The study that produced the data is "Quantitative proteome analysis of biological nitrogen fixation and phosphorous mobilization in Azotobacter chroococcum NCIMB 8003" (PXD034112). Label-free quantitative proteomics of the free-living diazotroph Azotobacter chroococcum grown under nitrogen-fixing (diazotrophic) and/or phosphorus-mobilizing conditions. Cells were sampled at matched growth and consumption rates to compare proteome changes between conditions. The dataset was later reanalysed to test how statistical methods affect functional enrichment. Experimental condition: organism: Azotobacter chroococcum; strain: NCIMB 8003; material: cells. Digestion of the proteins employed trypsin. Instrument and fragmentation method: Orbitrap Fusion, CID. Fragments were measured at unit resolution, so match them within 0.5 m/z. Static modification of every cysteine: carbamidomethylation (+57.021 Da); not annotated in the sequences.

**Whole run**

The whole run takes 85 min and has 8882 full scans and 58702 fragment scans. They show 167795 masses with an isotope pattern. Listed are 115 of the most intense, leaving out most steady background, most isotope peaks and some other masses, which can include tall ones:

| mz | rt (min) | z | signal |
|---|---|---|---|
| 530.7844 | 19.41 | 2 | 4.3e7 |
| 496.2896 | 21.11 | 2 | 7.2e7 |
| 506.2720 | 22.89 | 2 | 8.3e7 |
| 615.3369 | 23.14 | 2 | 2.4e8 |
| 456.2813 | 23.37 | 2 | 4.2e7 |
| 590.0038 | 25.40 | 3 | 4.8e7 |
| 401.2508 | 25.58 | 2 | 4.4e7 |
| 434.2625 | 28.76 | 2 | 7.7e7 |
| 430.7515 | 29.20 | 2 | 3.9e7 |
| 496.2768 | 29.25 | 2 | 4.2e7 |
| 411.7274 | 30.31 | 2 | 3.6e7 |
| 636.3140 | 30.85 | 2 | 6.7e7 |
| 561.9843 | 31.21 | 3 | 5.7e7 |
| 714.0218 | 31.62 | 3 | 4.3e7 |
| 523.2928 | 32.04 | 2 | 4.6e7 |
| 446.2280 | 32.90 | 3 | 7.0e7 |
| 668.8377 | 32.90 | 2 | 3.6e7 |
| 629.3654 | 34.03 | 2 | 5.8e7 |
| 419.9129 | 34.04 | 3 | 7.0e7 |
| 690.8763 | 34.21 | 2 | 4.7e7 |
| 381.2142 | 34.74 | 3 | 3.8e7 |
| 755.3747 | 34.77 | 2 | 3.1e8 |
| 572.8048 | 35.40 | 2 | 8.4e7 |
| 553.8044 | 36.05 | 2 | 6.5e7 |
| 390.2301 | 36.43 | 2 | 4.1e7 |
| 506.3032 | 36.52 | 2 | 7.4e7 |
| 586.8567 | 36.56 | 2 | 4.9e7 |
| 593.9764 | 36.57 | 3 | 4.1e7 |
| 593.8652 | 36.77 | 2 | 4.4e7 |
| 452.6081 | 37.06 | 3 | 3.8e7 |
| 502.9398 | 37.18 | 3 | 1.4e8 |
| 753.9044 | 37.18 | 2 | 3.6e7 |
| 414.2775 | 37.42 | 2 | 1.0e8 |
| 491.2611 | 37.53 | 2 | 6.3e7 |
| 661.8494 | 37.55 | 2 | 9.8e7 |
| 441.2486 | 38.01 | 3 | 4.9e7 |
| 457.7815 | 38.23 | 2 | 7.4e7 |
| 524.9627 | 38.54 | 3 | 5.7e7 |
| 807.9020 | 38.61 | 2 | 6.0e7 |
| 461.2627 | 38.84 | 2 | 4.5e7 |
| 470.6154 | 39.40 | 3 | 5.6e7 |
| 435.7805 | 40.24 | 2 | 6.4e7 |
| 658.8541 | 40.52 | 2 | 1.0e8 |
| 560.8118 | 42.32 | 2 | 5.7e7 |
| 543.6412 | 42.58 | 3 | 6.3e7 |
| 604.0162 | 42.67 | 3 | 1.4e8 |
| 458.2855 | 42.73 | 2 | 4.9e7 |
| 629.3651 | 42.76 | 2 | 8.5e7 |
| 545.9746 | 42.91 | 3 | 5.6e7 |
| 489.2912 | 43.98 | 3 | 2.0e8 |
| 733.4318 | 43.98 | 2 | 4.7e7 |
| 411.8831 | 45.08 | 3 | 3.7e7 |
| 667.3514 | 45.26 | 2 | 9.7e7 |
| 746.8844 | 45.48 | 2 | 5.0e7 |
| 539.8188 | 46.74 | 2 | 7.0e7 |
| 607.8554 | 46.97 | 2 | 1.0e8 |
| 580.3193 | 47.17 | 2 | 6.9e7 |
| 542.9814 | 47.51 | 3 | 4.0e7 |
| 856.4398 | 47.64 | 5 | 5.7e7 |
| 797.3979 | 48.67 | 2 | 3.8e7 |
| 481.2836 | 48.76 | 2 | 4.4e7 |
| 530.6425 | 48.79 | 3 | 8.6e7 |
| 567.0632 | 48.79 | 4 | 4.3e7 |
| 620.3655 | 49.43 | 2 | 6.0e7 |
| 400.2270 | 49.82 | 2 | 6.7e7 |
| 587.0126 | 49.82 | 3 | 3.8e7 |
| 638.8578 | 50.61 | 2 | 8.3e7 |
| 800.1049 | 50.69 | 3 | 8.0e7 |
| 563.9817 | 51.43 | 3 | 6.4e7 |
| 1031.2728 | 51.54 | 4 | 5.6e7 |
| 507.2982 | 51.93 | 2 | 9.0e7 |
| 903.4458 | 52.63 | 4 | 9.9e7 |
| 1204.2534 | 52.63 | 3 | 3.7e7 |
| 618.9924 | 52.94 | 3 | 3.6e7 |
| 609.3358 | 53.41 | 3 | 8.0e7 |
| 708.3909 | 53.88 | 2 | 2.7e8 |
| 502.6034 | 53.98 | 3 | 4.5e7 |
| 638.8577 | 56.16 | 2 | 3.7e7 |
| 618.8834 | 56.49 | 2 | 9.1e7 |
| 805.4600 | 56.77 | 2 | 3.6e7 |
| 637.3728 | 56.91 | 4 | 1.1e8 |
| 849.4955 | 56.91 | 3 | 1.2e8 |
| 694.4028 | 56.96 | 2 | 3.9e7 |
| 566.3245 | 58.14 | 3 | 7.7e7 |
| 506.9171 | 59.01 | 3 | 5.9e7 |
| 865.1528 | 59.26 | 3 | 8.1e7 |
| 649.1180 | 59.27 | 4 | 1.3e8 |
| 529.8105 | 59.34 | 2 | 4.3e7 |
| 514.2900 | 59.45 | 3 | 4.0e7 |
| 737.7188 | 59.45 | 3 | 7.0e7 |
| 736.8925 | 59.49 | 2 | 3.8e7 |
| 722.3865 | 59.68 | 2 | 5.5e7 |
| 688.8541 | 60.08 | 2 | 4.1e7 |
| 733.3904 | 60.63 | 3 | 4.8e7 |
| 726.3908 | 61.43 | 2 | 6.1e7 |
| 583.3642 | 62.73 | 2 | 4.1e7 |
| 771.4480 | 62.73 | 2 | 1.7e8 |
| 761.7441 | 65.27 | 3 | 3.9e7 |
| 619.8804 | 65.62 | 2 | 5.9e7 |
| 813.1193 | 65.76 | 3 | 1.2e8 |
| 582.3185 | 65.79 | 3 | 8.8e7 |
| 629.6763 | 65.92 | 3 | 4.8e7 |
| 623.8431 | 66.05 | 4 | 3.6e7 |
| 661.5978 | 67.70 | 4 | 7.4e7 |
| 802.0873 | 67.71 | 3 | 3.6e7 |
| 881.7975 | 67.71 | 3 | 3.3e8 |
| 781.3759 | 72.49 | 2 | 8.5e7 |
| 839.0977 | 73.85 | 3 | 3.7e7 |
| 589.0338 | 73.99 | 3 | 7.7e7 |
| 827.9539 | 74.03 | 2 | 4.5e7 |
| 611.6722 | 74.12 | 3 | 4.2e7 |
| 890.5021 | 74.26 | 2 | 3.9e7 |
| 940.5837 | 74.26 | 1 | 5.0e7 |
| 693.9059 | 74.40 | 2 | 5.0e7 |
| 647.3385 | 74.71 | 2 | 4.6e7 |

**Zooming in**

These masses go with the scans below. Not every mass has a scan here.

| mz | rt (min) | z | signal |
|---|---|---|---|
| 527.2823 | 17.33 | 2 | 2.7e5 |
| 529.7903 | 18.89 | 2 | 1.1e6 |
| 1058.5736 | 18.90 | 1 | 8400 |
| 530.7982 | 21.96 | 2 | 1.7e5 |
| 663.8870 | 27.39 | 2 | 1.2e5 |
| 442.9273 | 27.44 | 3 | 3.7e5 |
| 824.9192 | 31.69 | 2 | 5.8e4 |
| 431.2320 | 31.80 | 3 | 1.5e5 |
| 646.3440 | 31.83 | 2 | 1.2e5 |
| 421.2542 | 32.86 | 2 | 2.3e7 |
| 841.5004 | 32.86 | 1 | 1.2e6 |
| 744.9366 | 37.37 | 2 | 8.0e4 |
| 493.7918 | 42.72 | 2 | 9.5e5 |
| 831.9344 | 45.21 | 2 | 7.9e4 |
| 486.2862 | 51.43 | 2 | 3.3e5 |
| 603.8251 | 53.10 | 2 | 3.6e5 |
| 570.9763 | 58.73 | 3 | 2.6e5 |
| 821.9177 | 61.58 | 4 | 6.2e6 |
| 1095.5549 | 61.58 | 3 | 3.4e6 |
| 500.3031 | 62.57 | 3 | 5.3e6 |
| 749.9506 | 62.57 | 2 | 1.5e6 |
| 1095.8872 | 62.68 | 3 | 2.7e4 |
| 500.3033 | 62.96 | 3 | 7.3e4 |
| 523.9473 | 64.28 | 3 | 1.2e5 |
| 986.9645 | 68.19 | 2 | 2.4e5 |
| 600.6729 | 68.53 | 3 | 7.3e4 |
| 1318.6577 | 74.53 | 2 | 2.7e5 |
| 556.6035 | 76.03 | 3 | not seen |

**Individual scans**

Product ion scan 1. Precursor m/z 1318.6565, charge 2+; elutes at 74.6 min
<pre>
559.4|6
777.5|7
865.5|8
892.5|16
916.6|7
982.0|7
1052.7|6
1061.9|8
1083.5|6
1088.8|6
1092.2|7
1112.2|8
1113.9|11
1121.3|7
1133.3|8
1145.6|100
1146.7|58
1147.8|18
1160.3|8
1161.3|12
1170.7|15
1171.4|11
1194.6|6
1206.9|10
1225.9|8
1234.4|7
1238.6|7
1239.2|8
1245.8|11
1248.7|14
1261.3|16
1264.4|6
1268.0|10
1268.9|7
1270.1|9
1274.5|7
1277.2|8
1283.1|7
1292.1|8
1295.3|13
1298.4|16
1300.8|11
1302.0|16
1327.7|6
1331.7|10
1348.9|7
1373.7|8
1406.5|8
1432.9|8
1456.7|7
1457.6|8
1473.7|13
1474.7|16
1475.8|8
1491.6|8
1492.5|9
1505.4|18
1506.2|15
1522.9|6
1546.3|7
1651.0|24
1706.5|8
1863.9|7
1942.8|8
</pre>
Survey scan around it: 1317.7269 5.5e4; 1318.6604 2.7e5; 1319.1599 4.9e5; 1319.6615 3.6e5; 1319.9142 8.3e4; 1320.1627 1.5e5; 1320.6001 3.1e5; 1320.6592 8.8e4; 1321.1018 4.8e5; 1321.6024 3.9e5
Plausible peptides: {"GFIYVDDYCATSVPGVYAIGDVVR": "90%"}
Explained peaks:
y8	892.5
y11 +PGV	1145.6
y13 +SV	1331.7
y14 +T	1432.9
y21^2+	1160.3
b9	1133.3
b13	1491.6
b13-H2O	1473.7
y11 isotope	1146.7
b13 isotope	1492.5

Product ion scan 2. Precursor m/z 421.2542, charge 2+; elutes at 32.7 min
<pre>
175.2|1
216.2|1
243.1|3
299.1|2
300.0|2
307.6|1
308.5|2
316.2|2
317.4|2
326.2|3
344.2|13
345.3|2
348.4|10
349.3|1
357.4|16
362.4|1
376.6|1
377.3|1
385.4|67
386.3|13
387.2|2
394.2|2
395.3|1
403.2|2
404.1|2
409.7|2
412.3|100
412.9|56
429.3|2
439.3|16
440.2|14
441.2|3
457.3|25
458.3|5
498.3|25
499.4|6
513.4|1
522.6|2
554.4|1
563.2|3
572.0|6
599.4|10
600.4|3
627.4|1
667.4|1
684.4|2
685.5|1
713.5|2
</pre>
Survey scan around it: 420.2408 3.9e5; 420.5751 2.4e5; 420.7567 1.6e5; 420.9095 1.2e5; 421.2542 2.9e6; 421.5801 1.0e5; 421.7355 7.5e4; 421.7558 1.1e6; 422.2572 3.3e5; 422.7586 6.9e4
Plausible peptides: {"AGNTLPLR": "99%"}
Explained peaks:
y3 +PLR	385.4
y4 +L	498.3
y5 +T	599.4
y6^2+ +N	357.4
b3 +AGN	243.1
b4 +T	344.2
b5 +L	457.3
y6-H2O^2+	348.4
b4-H2O	326.2
b5-H2O	439.3
a5	429.3
p-H2O^2+	412.3
y3 isotope	386.3
b5 isotope	458.3
y4 isotope	499.4
y5 isotope	600.4

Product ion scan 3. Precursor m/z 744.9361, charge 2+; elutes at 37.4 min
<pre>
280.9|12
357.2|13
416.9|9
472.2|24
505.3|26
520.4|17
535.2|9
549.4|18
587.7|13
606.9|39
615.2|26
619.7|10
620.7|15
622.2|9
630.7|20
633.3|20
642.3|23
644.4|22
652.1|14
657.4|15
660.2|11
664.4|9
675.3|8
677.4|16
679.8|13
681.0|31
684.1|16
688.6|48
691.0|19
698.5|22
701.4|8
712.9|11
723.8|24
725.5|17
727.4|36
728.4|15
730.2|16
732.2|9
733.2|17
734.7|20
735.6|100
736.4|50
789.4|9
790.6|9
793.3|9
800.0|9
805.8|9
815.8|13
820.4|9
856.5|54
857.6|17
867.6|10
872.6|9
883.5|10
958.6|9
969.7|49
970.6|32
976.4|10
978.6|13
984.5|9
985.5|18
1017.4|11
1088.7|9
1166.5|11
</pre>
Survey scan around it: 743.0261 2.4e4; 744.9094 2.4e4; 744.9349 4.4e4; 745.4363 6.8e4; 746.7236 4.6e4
Plausible peptides: {"IYDKLLTHSSLAK": "99%"}
Explained peaks:
y5	505.3
y6 +H	642.3
y8 +LT	856.5
y9 +L	969.7
y10^2+ +K	549.4
y11^2+ +D	606.9
y12^2+ +Y	688.6
b4	520.4
b5 +L	633.3
b8 +LTH	984.5
p-H2O^2+	735.6
y8 isotope	857.6
y9 isotope	970.6

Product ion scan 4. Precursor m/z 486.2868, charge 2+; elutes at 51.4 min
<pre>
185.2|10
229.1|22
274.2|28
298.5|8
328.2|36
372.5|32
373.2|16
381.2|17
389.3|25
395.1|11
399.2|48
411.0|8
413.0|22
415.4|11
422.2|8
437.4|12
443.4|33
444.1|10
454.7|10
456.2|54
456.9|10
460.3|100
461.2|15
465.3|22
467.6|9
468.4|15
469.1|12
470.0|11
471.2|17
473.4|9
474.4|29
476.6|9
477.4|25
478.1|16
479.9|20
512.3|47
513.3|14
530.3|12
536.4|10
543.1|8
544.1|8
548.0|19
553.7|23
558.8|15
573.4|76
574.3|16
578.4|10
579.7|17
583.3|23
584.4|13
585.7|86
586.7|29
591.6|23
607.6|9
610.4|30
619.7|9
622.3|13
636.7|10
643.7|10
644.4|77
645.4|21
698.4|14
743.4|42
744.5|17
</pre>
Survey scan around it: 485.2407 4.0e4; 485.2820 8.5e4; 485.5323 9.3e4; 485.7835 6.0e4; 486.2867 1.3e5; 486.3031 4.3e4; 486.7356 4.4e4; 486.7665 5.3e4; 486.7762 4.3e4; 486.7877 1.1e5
Plausible peptides: {"LDVAIADVR": "99%"}
Explained peaks:
y2 +VR	274.2
y3 +D	389.3
y4 +A	460.3
y5 +I	573.4
y6 +A	644.4
y7 +V	743.4
y7^2+	372.5
b2 +LD	229.1
b3 +V	328.2
b4 +A	399.2
b5 +I	512.3
b6 +A	583.3
b7 +D	698.4
b4-H2O	381.2
p-H2O^2+	477.4
y4 isotope	461.2
b5 isotope	513.3
y5 isotope	574.3
y6 isotope	645.4
y7 isotope	744.5

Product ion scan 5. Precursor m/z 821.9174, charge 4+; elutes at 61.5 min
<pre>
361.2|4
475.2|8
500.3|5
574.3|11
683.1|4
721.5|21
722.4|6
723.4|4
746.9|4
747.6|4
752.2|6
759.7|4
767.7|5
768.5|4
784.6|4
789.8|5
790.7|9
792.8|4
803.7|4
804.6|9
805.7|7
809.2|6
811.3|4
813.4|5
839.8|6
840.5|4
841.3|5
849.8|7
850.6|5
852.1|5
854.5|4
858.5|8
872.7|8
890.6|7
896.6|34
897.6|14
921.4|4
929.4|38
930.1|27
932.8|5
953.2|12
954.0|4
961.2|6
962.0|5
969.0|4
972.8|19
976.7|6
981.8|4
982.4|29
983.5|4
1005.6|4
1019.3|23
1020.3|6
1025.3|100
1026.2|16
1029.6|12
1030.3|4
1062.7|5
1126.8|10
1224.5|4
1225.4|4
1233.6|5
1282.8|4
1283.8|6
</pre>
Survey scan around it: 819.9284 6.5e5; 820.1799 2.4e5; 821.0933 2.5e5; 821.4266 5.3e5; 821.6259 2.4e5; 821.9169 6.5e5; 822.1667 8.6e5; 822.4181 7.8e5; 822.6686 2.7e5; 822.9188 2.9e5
Plausible peptides: {"VLESAVANAEHNEGADVDDLKVSTVFVNEGR": "99%"}
Explained peaks:
y4	475.2
y5 +V	574.3
y6 +F	721.5
y8 +TV	921.4
y18^2+	961.2
y24^3+	872.7
y26^3+ +VA	929.4
b5	500.3
b8 +VAN	784.6
b15^2+	746.9
b16^2+ +D	804.6
b19^2+ +VDD	969.0
b25^2+	1282.8
y6 isotope	722.4

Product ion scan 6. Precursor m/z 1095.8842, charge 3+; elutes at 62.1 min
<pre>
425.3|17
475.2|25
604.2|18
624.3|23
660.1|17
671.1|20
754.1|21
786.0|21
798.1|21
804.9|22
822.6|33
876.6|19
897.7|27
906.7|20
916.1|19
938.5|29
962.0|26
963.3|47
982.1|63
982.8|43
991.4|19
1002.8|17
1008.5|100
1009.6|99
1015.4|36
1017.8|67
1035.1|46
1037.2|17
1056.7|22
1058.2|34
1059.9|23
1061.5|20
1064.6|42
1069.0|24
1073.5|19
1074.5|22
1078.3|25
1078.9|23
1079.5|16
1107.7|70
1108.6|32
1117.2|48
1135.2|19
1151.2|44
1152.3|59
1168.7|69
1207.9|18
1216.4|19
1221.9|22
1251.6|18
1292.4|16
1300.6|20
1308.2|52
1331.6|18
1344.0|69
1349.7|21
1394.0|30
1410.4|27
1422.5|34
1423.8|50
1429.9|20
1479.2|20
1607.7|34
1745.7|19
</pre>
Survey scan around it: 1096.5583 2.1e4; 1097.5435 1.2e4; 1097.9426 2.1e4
Plausible peptides: {"VLESAVANAEHNEGADVDDLKVSTVFVN[Deamidated]EGR": "30%", "VLESAVANAEHN[Deamidated]EGADVDDLKVSTVFVNEGR": "20%", "VLESAVAN[Deamidated]AEHNEGADVDDLKVSTVFVNEGR": "5%"}
Explained peaks (best match):
y12	1349.7
y16^2+	897.7
y22^2+	1216.4
y23^2+ +A	1251.6
y25^2+ +AN	1344.0
y26^2+ +V	1394.0
b16	1607.7
b24^3+	822.6
y9-H2O	991.4

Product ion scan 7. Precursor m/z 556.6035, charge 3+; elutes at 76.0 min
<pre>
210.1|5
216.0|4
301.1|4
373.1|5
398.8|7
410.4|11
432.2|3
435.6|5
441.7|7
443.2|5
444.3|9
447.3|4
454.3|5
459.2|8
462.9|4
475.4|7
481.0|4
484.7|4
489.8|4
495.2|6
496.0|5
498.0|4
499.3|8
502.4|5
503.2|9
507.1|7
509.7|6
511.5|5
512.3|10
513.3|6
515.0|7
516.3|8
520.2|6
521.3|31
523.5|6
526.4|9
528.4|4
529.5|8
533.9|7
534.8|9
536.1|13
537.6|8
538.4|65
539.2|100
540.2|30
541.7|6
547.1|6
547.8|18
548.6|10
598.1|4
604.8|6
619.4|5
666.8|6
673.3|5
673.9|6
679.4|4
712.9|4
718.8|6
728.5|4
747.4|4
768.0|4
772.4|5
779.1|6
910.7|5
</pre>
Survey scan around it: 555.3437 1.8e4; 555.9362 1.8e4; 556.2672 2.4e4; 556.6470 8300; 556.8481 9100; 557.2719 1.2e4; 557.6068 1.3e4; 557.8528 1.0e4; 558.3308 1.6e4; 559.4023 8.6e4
Plausible peptides: no reliable match

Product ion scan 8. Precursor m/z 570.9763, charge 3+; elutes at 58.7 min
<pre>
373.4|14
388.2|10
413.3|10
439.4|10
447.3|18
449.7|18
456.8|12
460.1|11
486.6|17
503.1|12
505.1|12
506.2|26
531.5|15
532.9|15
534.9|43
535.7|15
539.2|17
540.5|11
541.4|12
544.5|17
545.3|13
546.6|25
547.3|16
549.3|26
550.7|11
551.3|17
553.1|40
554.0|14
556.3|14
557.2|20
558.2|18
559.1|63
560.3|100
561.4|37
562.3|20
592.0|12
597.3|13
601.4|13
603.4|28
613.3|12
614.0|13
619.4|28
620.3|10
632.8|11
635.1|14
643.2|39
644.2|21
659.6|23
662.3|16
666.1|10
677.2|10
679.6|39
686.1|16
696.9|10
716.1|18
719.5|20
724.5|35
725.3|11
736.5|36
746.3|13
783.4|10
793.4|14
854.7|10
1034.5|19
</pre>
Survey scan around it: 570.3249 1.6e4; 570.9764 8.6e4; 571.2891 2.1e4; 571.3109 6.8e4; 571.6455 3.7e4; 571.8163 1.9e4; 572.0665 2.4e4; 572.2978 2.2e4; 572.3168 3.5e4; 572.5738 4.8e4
Plausible peptides: {"VYSGVLSSGDSVLNSVK": "50%", "VYSGVLSSGDSVINSVK": "50%"}
Explained peaks (best match):
y4	447.3
y5 +L	560.3
y6 +V	659.6
y7 +S	746.3
y9^2+ +GD	460.1
y12^2+ +LSS	603.4
b5	506.2
b6 +L	619.4
b8 +SS	793.4
b13^2+	632.8
b6-H2O	601.4
b15-H2O^2+ or y15^2+	724.5
y5 isotope	561.4
b6 isotope	620.3

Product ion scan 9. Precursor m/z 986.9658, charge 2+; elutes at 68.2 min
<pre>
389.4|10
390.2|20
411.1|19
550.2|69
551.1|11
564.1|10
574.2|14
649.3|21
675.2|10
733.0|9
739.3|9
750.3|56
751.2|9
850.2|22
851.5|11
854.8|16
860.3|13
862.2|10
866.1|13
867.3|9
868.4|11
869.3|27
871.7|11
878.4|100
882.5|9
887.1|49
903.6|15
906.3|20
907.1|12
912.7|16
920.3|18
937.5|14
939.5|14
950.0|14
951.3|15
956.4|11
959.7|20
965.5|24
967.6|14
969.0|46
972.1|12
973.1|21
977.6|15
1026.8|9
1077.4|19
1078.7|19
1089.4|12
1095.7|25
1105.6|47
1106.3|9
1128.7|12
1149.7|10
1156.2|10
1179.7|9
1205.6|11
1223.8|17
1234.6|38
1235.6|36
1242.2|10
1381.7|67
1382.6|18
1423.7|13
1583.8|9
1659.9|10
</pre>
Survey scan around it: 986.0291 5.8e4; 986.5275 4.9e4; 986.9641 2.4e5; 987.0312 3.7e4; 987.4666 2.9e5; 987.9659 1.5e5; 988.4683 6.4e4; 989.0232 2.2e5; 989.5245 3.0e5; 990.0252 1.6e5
Plausible peptides: {"ELADYFEQVQTVCGDAK": "99%"}
Explained peaks:
y4	390.2
y5 +C	550.2
y6 +V	649.3
y7 +T	750.3
y8 +Q	878.4
y9 +V	977.6
y10 +Q	1105.6
y11 +E	1234.6
y12 +F	1381.7
y15^2+ +ADY	866.1
b6	739.3
b7 +E	868.4
b12	1423.7
b13 +C	1583.8
b5-H2O	574.2
b9-H2O	1077.4
b10-H2O	1205.6
y5 isotope	551.1
y7 isotope	751.2
y11 isotope	1235.6
y12 isotope	1382.6

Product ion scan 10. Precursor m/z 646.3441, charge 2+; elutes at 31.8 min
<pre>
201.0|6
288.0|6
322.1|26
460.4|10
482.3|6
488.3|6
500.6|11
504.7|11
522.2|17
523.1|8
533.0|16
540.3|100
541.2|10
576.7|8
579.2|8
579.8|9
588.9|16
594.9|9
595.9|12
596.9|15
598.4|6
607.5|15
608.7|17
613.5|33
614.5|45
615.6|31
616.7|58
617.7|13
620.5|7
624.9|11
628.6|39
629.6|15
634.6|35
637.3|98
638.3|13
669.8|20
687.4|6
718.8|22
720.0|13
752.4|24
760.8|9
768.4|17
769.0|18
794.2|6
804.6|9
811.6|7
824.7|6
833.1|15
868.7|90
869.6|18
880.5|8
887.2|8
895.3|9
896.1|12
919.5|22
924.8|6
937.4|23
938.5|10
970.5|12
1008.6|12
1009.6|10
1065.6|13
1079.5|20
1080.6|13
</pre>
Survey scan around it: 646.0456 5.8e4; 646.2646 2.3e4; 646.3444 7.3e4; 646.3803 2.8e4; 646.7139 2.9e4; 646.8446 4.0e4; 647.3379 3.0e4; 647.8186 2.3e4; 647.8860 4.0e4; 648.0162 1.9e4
Plausible peptides: {"VLAAGKDDAEFR": "99%"}
Explained peaks:
y2 +FR	322.1
y4 +AE	522.2
y7 +KDD	880.5
y8 +G	937.4
y9 +A	1008.6
y9^2+	504.7
y10 +A	1079.5
y11^2+ +L	596.9
b6	540.3
b10	970.5
y6 or b8-H2O	752.4
y4 isotope	523.1
b6 isotope	541.2
y8 isotope	938.5
y9 isotope	1009.6
y10 isotope	1080.6

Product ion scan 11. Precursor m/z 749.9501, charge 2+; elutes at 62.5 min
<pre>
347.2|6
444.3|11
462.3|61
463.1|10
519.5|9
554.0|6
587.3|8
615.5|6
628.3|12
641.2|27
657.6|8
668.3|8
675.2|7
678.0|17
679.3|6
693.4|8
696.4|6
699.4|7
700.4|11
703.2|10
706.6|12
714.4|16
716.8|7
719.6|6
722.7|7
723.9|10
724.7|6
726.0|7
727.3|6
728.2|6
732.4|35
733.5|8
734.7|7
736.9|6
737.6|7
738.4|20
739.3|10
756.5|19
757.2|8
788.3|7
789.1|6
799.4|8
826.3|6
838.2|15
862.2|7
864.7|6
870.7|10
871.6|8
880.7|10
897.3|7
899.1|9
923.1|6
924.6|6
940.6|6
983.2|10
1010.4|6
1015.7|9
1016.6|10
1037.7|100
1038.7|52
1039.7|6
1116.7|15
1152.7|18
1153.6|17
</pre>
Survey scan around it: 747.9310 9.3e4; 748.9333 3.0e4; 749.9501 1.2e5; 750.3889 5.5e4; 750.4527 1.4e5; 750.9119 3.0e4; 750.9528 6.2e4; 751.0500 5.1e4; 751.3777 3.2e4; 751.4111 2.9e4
Plausible peptides: {"AFKDPAIGQLLLGR": "99%"}
Explained peaks:
y6	699.4
y7 +G	756.5
y9 +AI	940.6
y10 +P	1037.7
y10^2+	519.5
y11 +D	1152.7
y12^2+ +K	641.2
y13^2+ +F	714.4
b3 +AFK	347.2
b4 +D	462.3
b4-H2O	444.3
y10 isotope	1038.7

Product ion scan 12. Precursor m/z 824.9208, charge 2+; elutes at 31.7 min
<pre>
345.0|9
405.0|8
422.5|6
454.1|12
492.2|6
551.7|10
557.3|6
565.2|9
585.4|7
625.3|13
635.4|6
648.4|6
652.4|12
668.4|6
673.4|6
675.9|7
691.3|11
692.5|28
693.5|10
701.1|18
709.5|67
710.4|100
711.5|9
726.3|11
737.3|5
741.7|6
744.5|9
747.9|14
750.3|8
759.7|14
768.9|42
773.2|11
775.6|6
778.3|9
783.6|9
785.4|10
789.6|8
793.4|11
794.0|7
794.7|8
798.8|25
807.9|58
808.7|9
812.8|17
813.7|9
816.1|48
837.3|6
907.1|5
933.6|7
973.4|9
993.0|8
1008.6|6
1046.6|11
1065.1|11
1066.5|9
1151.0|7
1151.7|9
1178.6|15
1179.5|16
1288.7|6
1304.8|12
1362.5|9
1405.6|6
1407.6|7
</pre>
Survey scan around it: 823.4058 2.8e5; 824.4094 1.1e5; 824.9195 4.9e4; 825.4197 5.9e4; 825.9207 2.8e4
Plausible peptides: {"LTQGANGQYSHFTPK": "40%"}
Explained peaks:
y3 +TPK	345.0
y4 +F	492.2
y10	1178.6
b6	585.4
b9 +GQY	933.6
b12 +SHF	1304.8
b13 +T	1405.6
y9-H2O	1046.6
y12-H2O	1288.7
b5-NH3	454.1
a6	557.3
b7-NH3 or y11^2+	625.3
p-H2O^2+	816.1

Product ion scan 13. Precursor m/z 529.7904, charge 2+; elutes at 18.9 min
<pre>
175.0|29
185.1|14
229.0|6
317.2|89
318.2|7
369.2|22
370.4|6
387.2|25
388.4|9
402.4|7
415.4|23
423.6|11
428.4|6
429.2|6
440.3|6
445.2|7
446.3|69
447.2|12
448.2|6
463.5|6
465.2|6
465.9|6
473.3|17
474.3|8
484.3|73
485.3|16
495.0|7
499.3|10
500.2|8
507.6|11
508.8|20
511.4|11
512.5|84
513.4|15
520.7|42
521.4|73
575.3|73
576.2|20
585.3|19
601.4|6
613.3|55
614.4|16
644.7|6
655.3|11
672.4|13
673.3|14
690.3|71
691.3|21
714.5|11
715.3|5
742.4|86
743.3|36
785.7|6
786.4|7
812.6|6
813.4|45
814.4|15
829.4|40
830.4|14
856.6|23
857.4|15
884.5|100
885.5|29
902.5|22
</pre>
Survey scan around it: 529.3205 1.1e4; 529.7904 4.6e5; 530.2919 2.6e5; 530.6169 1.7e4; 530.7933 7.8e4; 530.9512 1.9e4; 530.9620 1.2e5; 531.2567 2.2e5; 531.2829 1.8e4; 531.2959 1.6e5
Plausible peptides: {"LVRDEEAAR": "99%"}
Explained peaks:
y1 +R	175.0
y3 +AA	317.2
y4 +E	446.3
y5 +E	575.3
y6 +D	690.3
y8^2+ +VR	473.3
b3 +LVR	369.2
b4 +D	484.3
b5 +E	613.3
b6 +E	742.4
b7 +A	813.4
b8 +A	884.5
y4-NH3	429.2
y6-NH3	673.3
a2	185.1
p-H2O^2+	520.7
y4 isotope	447.2
b4 isotope	485.3
y5 isotope	576.2
b5 isotope	614.4
y6 isotope	691.3
b6 isotope	743.3
b7 isotope	814.4
b8 isotope	885.5

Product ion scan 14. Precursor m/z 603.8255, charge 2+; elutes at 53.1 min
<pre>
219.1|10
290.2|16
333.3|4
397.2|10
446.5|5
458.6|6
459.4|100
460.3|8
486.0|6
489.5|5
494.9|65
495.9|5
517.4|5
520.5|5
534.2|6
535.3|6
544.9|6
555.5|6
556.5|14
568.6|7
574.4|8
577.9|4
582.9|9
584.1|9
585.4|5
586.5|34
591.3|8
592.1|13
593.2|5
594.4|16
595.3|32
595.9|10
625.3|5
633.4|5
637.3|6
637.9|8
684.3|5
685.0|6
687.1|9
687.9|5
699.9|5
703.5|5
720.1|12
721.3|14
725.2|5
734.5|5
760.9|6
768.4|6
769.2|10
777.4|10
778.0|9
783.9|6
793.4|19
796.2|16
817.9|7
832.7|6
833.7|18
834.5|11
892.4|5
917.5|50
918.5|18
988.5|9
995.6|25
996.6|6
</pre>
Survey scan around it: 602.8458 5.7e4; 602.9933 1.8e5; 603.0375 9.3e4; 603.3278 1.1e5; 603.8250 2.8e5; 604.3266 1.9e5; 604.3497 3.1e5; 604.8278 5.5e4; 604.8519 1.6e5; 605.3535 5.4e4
Plausible peptides: {"AFAPVFEQAAR": "75%"}
Explained peaks:
y5	574.4
y6 +F	721.3
y8 +PV	917.5
y8^2+	459.4
y9 +A	988.5
y9^2+	494.9
b2 +AF	219.1
b3 +A	290.2
b6 +PVF	633.4
y8 isotope	918.5

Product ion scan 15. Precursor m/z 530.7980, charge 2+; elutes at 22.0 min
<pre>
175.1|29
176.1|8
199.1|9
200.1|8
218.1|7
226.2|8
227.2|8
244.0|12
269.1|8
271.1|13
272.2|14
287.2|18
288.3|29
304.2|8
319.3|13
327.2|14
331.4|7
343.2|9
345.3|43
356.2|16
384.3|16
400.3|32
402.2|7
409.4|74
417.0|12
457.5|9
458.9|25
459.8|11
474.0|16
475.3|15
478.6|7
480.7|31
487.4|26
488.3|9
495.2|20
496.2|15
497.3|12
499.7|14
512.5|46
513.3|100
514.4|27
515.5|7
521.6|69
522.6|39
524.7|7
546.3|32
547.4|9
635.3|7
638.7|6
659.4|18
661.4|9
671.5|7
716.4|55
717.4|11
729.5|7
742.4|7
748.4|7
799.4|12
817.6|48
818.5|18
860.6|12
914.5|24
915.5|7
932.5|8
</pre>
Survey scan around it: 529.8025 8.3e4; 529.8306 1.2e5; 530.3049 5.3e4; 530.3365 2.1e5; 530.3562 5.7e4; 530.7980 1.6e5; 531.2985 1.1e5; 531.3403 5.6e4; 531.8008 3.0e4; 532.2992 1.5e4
Plausible peptides: {"SGVTGIARGDK": "99%"}
Explained peaks:
y4	475.3
y5 +A	546.3
y6 +I	659.4
y7 +G	716.4
y8 +T	817.6
y8^2+	409.4
y9^2+ +V	458.9
y10^2+ +G	487.4
b3 +SGV	244.0
b4 +T	345.3
b5 +G	402.2
b8 +IAR	742.4
b9 +G	799.4
b10 +D	914.5
b3-H2O	226.2
b4-H2O	327.2
b9^2+ or y8-H2O^2+	400.3
p-H2O^2+	521.6
y5 isotope	547.4
y7 isotope	717.4
y8 isotope	818.5
b10 isotope	915.5

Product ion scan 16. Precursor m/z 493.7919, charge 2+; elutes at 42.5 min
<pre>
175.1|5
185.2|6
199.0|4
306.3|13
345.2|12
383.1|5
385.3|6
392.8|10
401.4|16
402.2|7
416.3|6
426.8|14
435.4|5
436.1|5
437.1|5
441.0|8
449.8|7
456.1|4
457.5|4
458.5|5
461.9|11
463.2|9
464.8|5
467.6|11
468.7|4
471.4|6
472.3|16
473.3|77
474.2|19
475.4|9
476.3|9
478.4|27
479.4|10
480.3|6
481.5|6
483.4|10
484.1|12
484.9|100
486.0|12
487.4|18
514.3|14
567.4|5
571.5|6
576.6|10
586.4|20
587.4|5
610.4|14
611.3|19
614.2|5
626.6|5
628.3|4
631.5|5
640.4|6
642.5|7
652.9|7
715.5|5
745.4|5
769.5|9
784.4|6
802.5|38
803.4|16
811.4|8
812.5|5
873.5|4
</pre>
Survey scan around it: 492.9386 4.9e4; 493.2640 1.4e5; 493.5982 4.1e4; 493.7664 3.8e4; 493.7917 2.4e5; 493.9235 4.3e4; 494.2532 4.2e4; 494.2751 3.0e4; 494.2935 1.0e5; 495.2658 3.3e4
Plausible peptides: {"LASELGAGLR": "99%"}
Explained peaks:
y1 +R	175.1
y3 +GL	345.2
y4 +A	416.3
y5 +G	473.3
y6 +L	586.4
y7 +E	715.5
y8 +S	802.5
y9 +A	873.5
b2 +LA	185.2
b5 +SEL	514.3
b6 +G	571.5
b7 +A	642.5
b9 +GL	812.5
p-H2O^2+	484.9
y5 isotope	474.2
y6 isotope	587.4
y8 isotope	803.4

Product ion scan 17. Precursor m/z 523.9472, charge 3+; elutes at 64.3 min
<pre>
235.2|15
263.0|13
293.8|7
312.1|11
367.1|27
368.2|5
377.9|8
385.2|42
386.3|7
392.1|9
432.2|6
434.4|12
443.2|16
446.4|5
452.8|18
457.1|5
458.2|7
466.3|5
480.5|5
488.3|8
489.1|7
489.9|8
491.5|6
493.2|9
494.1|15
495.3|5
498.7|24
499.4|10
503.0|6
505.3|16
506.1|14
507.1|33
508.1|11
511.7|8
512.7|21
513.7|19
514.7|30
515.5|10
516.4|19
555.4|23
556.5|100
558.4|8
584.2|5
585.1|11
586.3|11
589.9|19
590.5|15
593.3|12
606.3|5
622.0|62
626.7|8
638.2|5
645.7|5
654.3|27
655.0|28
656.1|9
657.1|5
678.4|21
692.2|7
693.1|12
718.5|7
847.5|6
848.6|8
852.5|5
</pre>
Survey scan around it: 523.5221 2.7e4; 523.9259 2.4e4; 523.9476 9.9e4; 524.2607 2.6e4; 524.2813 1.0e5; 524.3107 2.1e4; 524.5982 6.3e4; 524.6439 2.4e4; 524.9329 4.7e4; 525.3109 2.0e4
Plausible peptides: {"DFEFANKYGLPIR": "98%"}
Explained peaks:
y3 +PIR	385.2
y5 +GL	555.4
y6 +Y	718.5
y9^2+ +ANK	516.4
y10^2+ +F	589.9
y11^2+ +E	654.3
b2 +DF	263.0
b3 +E	392.1
b7	852.5
b10^2+ +YGL	593.3
b8-H2O^2+	499.4
a2	235.2
y3 isotope	386.3

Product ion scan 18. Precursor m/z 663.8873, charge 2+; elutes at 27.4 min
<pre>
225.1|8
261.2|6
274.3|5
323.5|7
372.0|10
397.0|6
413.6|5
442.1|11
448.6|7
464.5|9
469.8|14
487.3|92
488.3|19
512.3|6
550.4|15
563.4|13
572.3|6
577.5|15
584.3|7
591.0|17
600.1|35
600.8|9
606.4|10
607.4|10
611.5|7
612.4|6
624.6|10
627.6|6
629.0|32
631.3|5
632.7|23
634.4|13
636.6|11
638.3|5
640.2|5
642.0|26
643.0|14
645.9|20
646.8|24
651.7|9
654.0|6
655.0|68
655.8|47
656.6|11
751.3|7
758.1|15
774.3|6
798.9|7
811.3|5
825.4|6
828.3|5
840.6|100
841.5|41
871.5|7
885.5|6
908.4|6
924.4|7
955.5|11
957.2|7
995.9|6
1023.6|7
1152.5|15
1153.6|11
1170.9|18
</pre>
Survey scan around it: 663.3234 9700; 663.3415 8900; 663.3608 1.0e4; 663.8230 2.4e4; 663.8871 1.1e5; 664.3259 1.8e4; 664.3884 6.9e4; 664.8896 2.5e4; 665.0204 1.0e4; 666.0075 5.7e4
Plausible peptides: {"RSKDGIPAVVER": "99%"}
Explained peaks:
y8	840.6
y9 +D	955.5
b4	487.3
b8	825.4
b10 +VV	1023.6
p-H2O^2+	655.0
b4 isotope	488.3
y8 isotope	841.5

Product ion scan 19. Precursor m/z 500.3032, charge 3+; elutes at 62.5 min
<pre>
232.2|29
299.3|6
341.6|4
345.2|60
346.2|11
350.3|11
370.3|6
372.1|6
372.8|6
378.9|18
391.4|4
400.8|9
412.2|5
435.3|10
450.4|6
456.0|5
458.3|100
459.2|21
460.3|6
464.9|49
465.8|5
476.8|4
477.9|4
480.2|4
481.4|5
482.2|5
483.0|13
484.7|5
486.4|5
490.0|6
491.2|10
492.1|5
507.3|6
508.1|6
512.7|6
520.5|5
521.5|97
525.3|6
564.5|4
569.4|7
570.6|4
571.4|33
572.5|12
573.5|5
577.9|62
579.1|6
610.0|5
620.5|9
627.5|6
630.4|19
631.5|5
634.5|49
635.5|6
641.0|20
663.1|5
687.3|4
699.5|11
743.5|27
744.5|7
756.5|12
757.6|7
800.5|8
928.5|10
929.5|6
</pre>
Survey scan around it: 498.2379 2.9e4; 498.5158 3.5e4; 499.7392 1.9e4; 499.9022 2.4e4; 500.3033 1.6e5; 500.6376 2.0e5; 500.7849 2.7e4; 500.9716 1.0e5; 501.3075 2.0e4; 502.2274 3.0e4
Same neutral mass as scan 11, at another charge and at about the same time. Recurring here: that scan's y6, y7 and y12^2+.
Plausible peptides: {"AFKDPAIGQLLLGR": "99%"}
Explained peaks:
y2 +GR	232.2
y3 +L	345.2
y4 +L	458.3
y5 +L	571.4
y6 +Q	699.5
y6^2+	350.3
y7 +G	756.5
y7^2+	378.9
y8^2+ +I	435.3
y12^2+	641.0
b6	630.4
b7 +I	743.5
b8 +G	800.5
b8^2+	400.8
b9 +Q	928.5
b9^2+	464.9
b10^2+ +L	521.5
b11^2+ +L	577.9
b12^2+ +L	634.5
b13^2+ +G	663.1
y4 isotope	459.2
y5 isotope	572.5
b6 isotope	631.5
b7 isotope	744.5
y7 isotope	757.6
b9 isotope	929.5

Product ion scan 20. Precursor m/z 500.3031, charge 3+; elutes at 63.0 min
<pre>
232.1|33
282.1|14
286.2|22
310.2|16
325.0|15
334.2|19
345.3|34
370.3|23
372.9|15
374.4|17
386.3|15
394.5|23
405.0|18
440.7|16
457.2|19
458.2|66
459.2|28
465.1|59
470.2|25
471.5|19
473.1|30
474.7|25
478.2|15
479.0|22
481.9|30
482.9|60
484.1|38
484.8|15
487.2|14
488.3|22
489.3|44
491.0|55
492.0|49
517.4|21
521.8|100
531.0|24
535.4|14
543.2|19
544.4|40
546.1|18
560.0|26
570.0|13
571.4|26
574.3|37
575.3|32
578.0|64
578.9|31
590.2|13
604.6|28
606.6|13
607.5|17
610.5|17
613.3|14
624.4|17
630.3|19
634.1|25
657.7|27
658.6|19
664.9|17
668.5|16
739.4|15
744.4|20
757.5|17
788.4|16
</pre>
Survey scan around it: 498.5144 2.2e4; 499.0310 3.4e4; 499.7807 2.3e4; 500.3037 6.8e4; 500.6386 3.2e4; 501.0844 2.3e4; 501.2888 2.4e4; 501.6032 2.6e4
Same precursor as scan 19. Recurring here: scan 19's b6, b9^2+, b10^2+, b11^2+, y2, y3, y4 and y5.
Plausible peptides: {"AFKDPAIGQLLLGR": "90%"}
Explained peaks:
y2 +GR	232.1
y3 +L	345.3
y4 +L	458.2
y5 +L	571.4
b6	630.3
b9^2+ +IGQ	465.1
b10^2+ +L	521.8
b11^2+ +L	578.0
b6-NH3	613.3

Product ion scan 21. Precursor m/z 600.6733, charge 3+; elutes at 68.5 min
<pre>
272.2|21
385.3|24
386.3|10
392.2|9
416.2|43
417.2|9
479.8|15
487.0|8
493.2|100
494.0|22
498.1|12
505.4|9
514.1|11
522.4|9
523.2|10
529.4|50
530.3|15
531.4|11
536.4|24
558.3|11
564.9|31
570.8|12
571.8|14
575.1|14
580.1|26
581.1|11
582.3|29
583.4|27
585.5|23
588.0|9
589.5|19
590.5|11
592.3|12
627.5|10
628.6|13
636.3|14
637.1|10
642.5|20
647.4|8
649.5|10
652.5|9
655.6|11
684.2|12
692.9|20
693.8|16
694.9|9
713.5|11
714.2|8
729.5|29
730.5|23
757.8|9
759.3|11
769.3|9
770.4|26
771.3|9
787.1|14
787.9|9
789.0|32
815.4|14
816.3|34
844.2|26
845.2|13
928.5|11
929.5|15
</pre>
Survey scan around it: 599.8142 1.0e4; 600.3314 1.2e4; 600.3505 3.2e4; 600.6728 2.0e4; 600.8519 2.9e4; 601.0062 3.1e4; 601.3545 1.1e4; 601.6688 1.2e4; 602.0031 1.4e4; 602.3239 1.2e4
Plausible peptides: {"IGDQMQRELSLLIQR": "99%"}
Explained peaks:
y3 +IQR	416.2
y4 +L	529.4
y5 +L	642.5
y6 +S	729.5
y10^2+	628.6
y13^2+ +DQM	815.4
y14^2+ +G	844.2
b8^2+	479.8
b9^2+ +L	536.4
b10^2+ +S	580.1
b11^2+ +L	636.3
b12^2+ +L	692.9
y3 isotope	417.2
y4 isotope	530.3

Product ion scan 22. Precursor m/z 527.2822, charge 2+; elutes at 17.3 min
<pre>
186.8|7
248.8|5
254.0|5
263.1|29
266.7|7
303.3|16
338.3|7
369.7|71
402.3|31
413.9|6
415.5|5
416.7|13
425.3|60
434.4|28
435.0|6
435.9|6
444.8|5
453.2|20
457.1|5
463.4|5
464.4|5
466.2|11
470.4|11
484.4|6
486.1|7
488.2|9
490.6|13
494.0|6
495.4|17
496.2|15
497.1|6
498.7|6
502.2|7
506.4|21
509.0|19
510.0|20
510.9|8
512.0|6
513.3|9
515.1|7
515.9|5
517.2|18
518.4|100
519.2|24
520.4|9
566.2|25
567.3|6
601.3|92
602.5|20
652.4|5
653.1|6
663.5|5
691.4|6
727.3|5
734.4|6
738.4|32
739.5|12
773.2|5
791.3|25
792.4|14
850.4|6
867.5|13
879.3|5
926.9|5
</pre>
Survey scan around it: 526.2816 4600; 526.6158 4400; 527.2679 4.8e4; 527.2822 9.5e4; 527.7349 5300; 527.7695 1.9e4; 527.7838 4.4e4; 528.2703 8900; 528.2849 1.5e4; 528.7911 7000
Plausible peptides: {"SVEHAQVQR": "99%"}
Explained peaks:
y2 +QR	303.3
y3 +V	402.3
y5 +AQ	601.3
y6 +H	738.4
y6^2+	369.7
y7 +E	867.5
y7^2+	434.4
b4	453.2
b6 +AQ	652.4
y4-NH3	513.3
y7-NH3	850.4
b5-H2O	506.4
b7-NH3	734.4
y7-H2O^2+ or a4	425.3
p-H2O^2+	518.4
y5 isotope	602.5
y6 isotope	739.5

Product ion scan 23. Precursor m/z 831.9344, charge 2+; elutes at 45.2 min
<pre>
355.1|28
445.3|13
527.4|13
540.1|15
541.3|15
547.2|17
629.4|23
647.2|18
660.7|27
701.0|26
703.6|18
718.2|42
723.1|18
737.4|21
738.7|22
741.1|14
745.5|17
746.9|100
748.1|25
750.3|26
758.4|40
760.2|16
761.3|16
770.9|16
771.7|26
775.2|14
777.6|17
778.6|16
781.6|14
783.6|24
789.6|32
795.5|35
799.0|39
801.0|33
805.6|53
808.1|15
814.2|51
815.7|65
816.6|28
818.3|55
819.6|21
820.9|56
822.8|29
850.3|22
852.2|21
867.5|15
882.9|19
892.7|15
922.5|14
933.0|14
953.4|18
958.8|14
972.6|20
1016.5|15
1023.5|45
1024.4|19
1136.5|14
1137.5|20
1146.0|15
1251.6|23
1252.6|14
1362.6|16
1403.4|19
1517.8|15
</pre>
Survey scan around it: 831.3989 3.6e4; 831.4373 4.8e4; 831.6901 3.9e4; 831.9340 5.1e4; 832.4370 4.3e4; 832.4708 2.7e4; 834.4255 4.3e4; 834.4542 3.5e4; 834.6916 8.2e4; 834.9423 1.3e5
Plausible peptides: {"AVLQDLTCDSDGKIK": "99%"}
Explained peaks:
y4	445.3
y6 +SD	647.2
y8 +CD	922.5
y9 +T	1023.5
y10 +L	1136.5
y11 +D	1251.6
y13^2+ +LQ	746.9
b5	527.4
b9	1016.5
y6-H2O	629.4
y12-NH3	1362.6
p-H2O^2+	822.8
y9 isotope	1024.4
y11 isotope	1252.6

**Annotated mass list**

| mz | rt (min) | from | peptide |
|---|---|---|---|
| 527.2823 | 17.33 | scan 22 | SVEHAQVQR |
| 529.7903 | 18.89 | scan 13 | LVRDEEAAR |
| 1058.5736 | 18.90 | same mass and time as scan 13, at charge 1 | LVRDEEAAR |
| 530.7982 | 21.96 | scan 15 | SGVTGIARGDK |
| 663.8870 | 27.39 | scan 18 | RSKDGIPAVVER |
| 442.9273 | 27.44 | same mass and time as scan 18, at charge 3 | RSKDGIPAVVER |
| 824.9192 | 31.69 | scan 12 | LTQGANGQYSHFTPK (only a guess) |
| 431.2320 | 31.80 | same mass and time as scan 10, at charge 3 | VLAAGKDDAEFR |
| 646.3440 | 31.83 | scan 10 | VLAAGKDDAEFR |
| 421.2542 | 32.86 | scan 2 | AGNTLPLR |
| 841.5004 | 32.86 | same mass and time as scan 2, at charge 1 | AGNTLPLR |
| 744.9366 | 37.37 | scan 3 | IYDKLLTHSSLAK |
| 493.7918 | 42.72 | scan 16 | LASELGAGLR |
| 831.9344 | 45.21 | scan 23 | AVLQDLTCDSDGKIK |
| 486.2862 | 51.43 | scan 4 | LDVAIADVR |
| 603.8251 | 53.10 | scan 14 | AFAPVFEQAAR (uncertain) |
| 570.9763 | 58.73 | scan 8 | VYSGVLSSGDSVLNSVK (I or L uncertain) |
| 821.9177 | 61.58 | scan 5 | VLESAVANAEHNEGADVDDLKVSTVFVNEGR |
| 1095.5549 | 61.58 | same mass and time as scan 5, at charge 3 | VLESAVANAEHNEGADVDDLKVSTVFVNEGR |
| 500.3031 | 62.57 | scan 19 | AFKDPAIGQLLLGR |
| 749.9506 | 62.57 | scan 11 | AFKDPAIGQLLLGR |
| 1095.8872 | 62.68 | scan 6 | VLESAVANAEHNEGADVDDLKVSTVFVN[Deamidated]EGR (only a guess) |
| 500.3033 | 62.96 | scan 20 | AFKDPAIGQLLLGR |
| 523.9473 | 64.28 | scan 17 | DFEFANKYGLPIR |
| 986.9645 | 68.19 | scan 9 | ELADYFEQVQTVCGDAK |
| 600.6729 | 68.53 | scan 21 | IGDQMQRELSLLIQR |
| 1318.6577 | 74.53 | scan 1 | GFIYVDDYCATSVPGVYAIGDVVR |
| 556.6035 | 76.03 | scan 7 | unknown |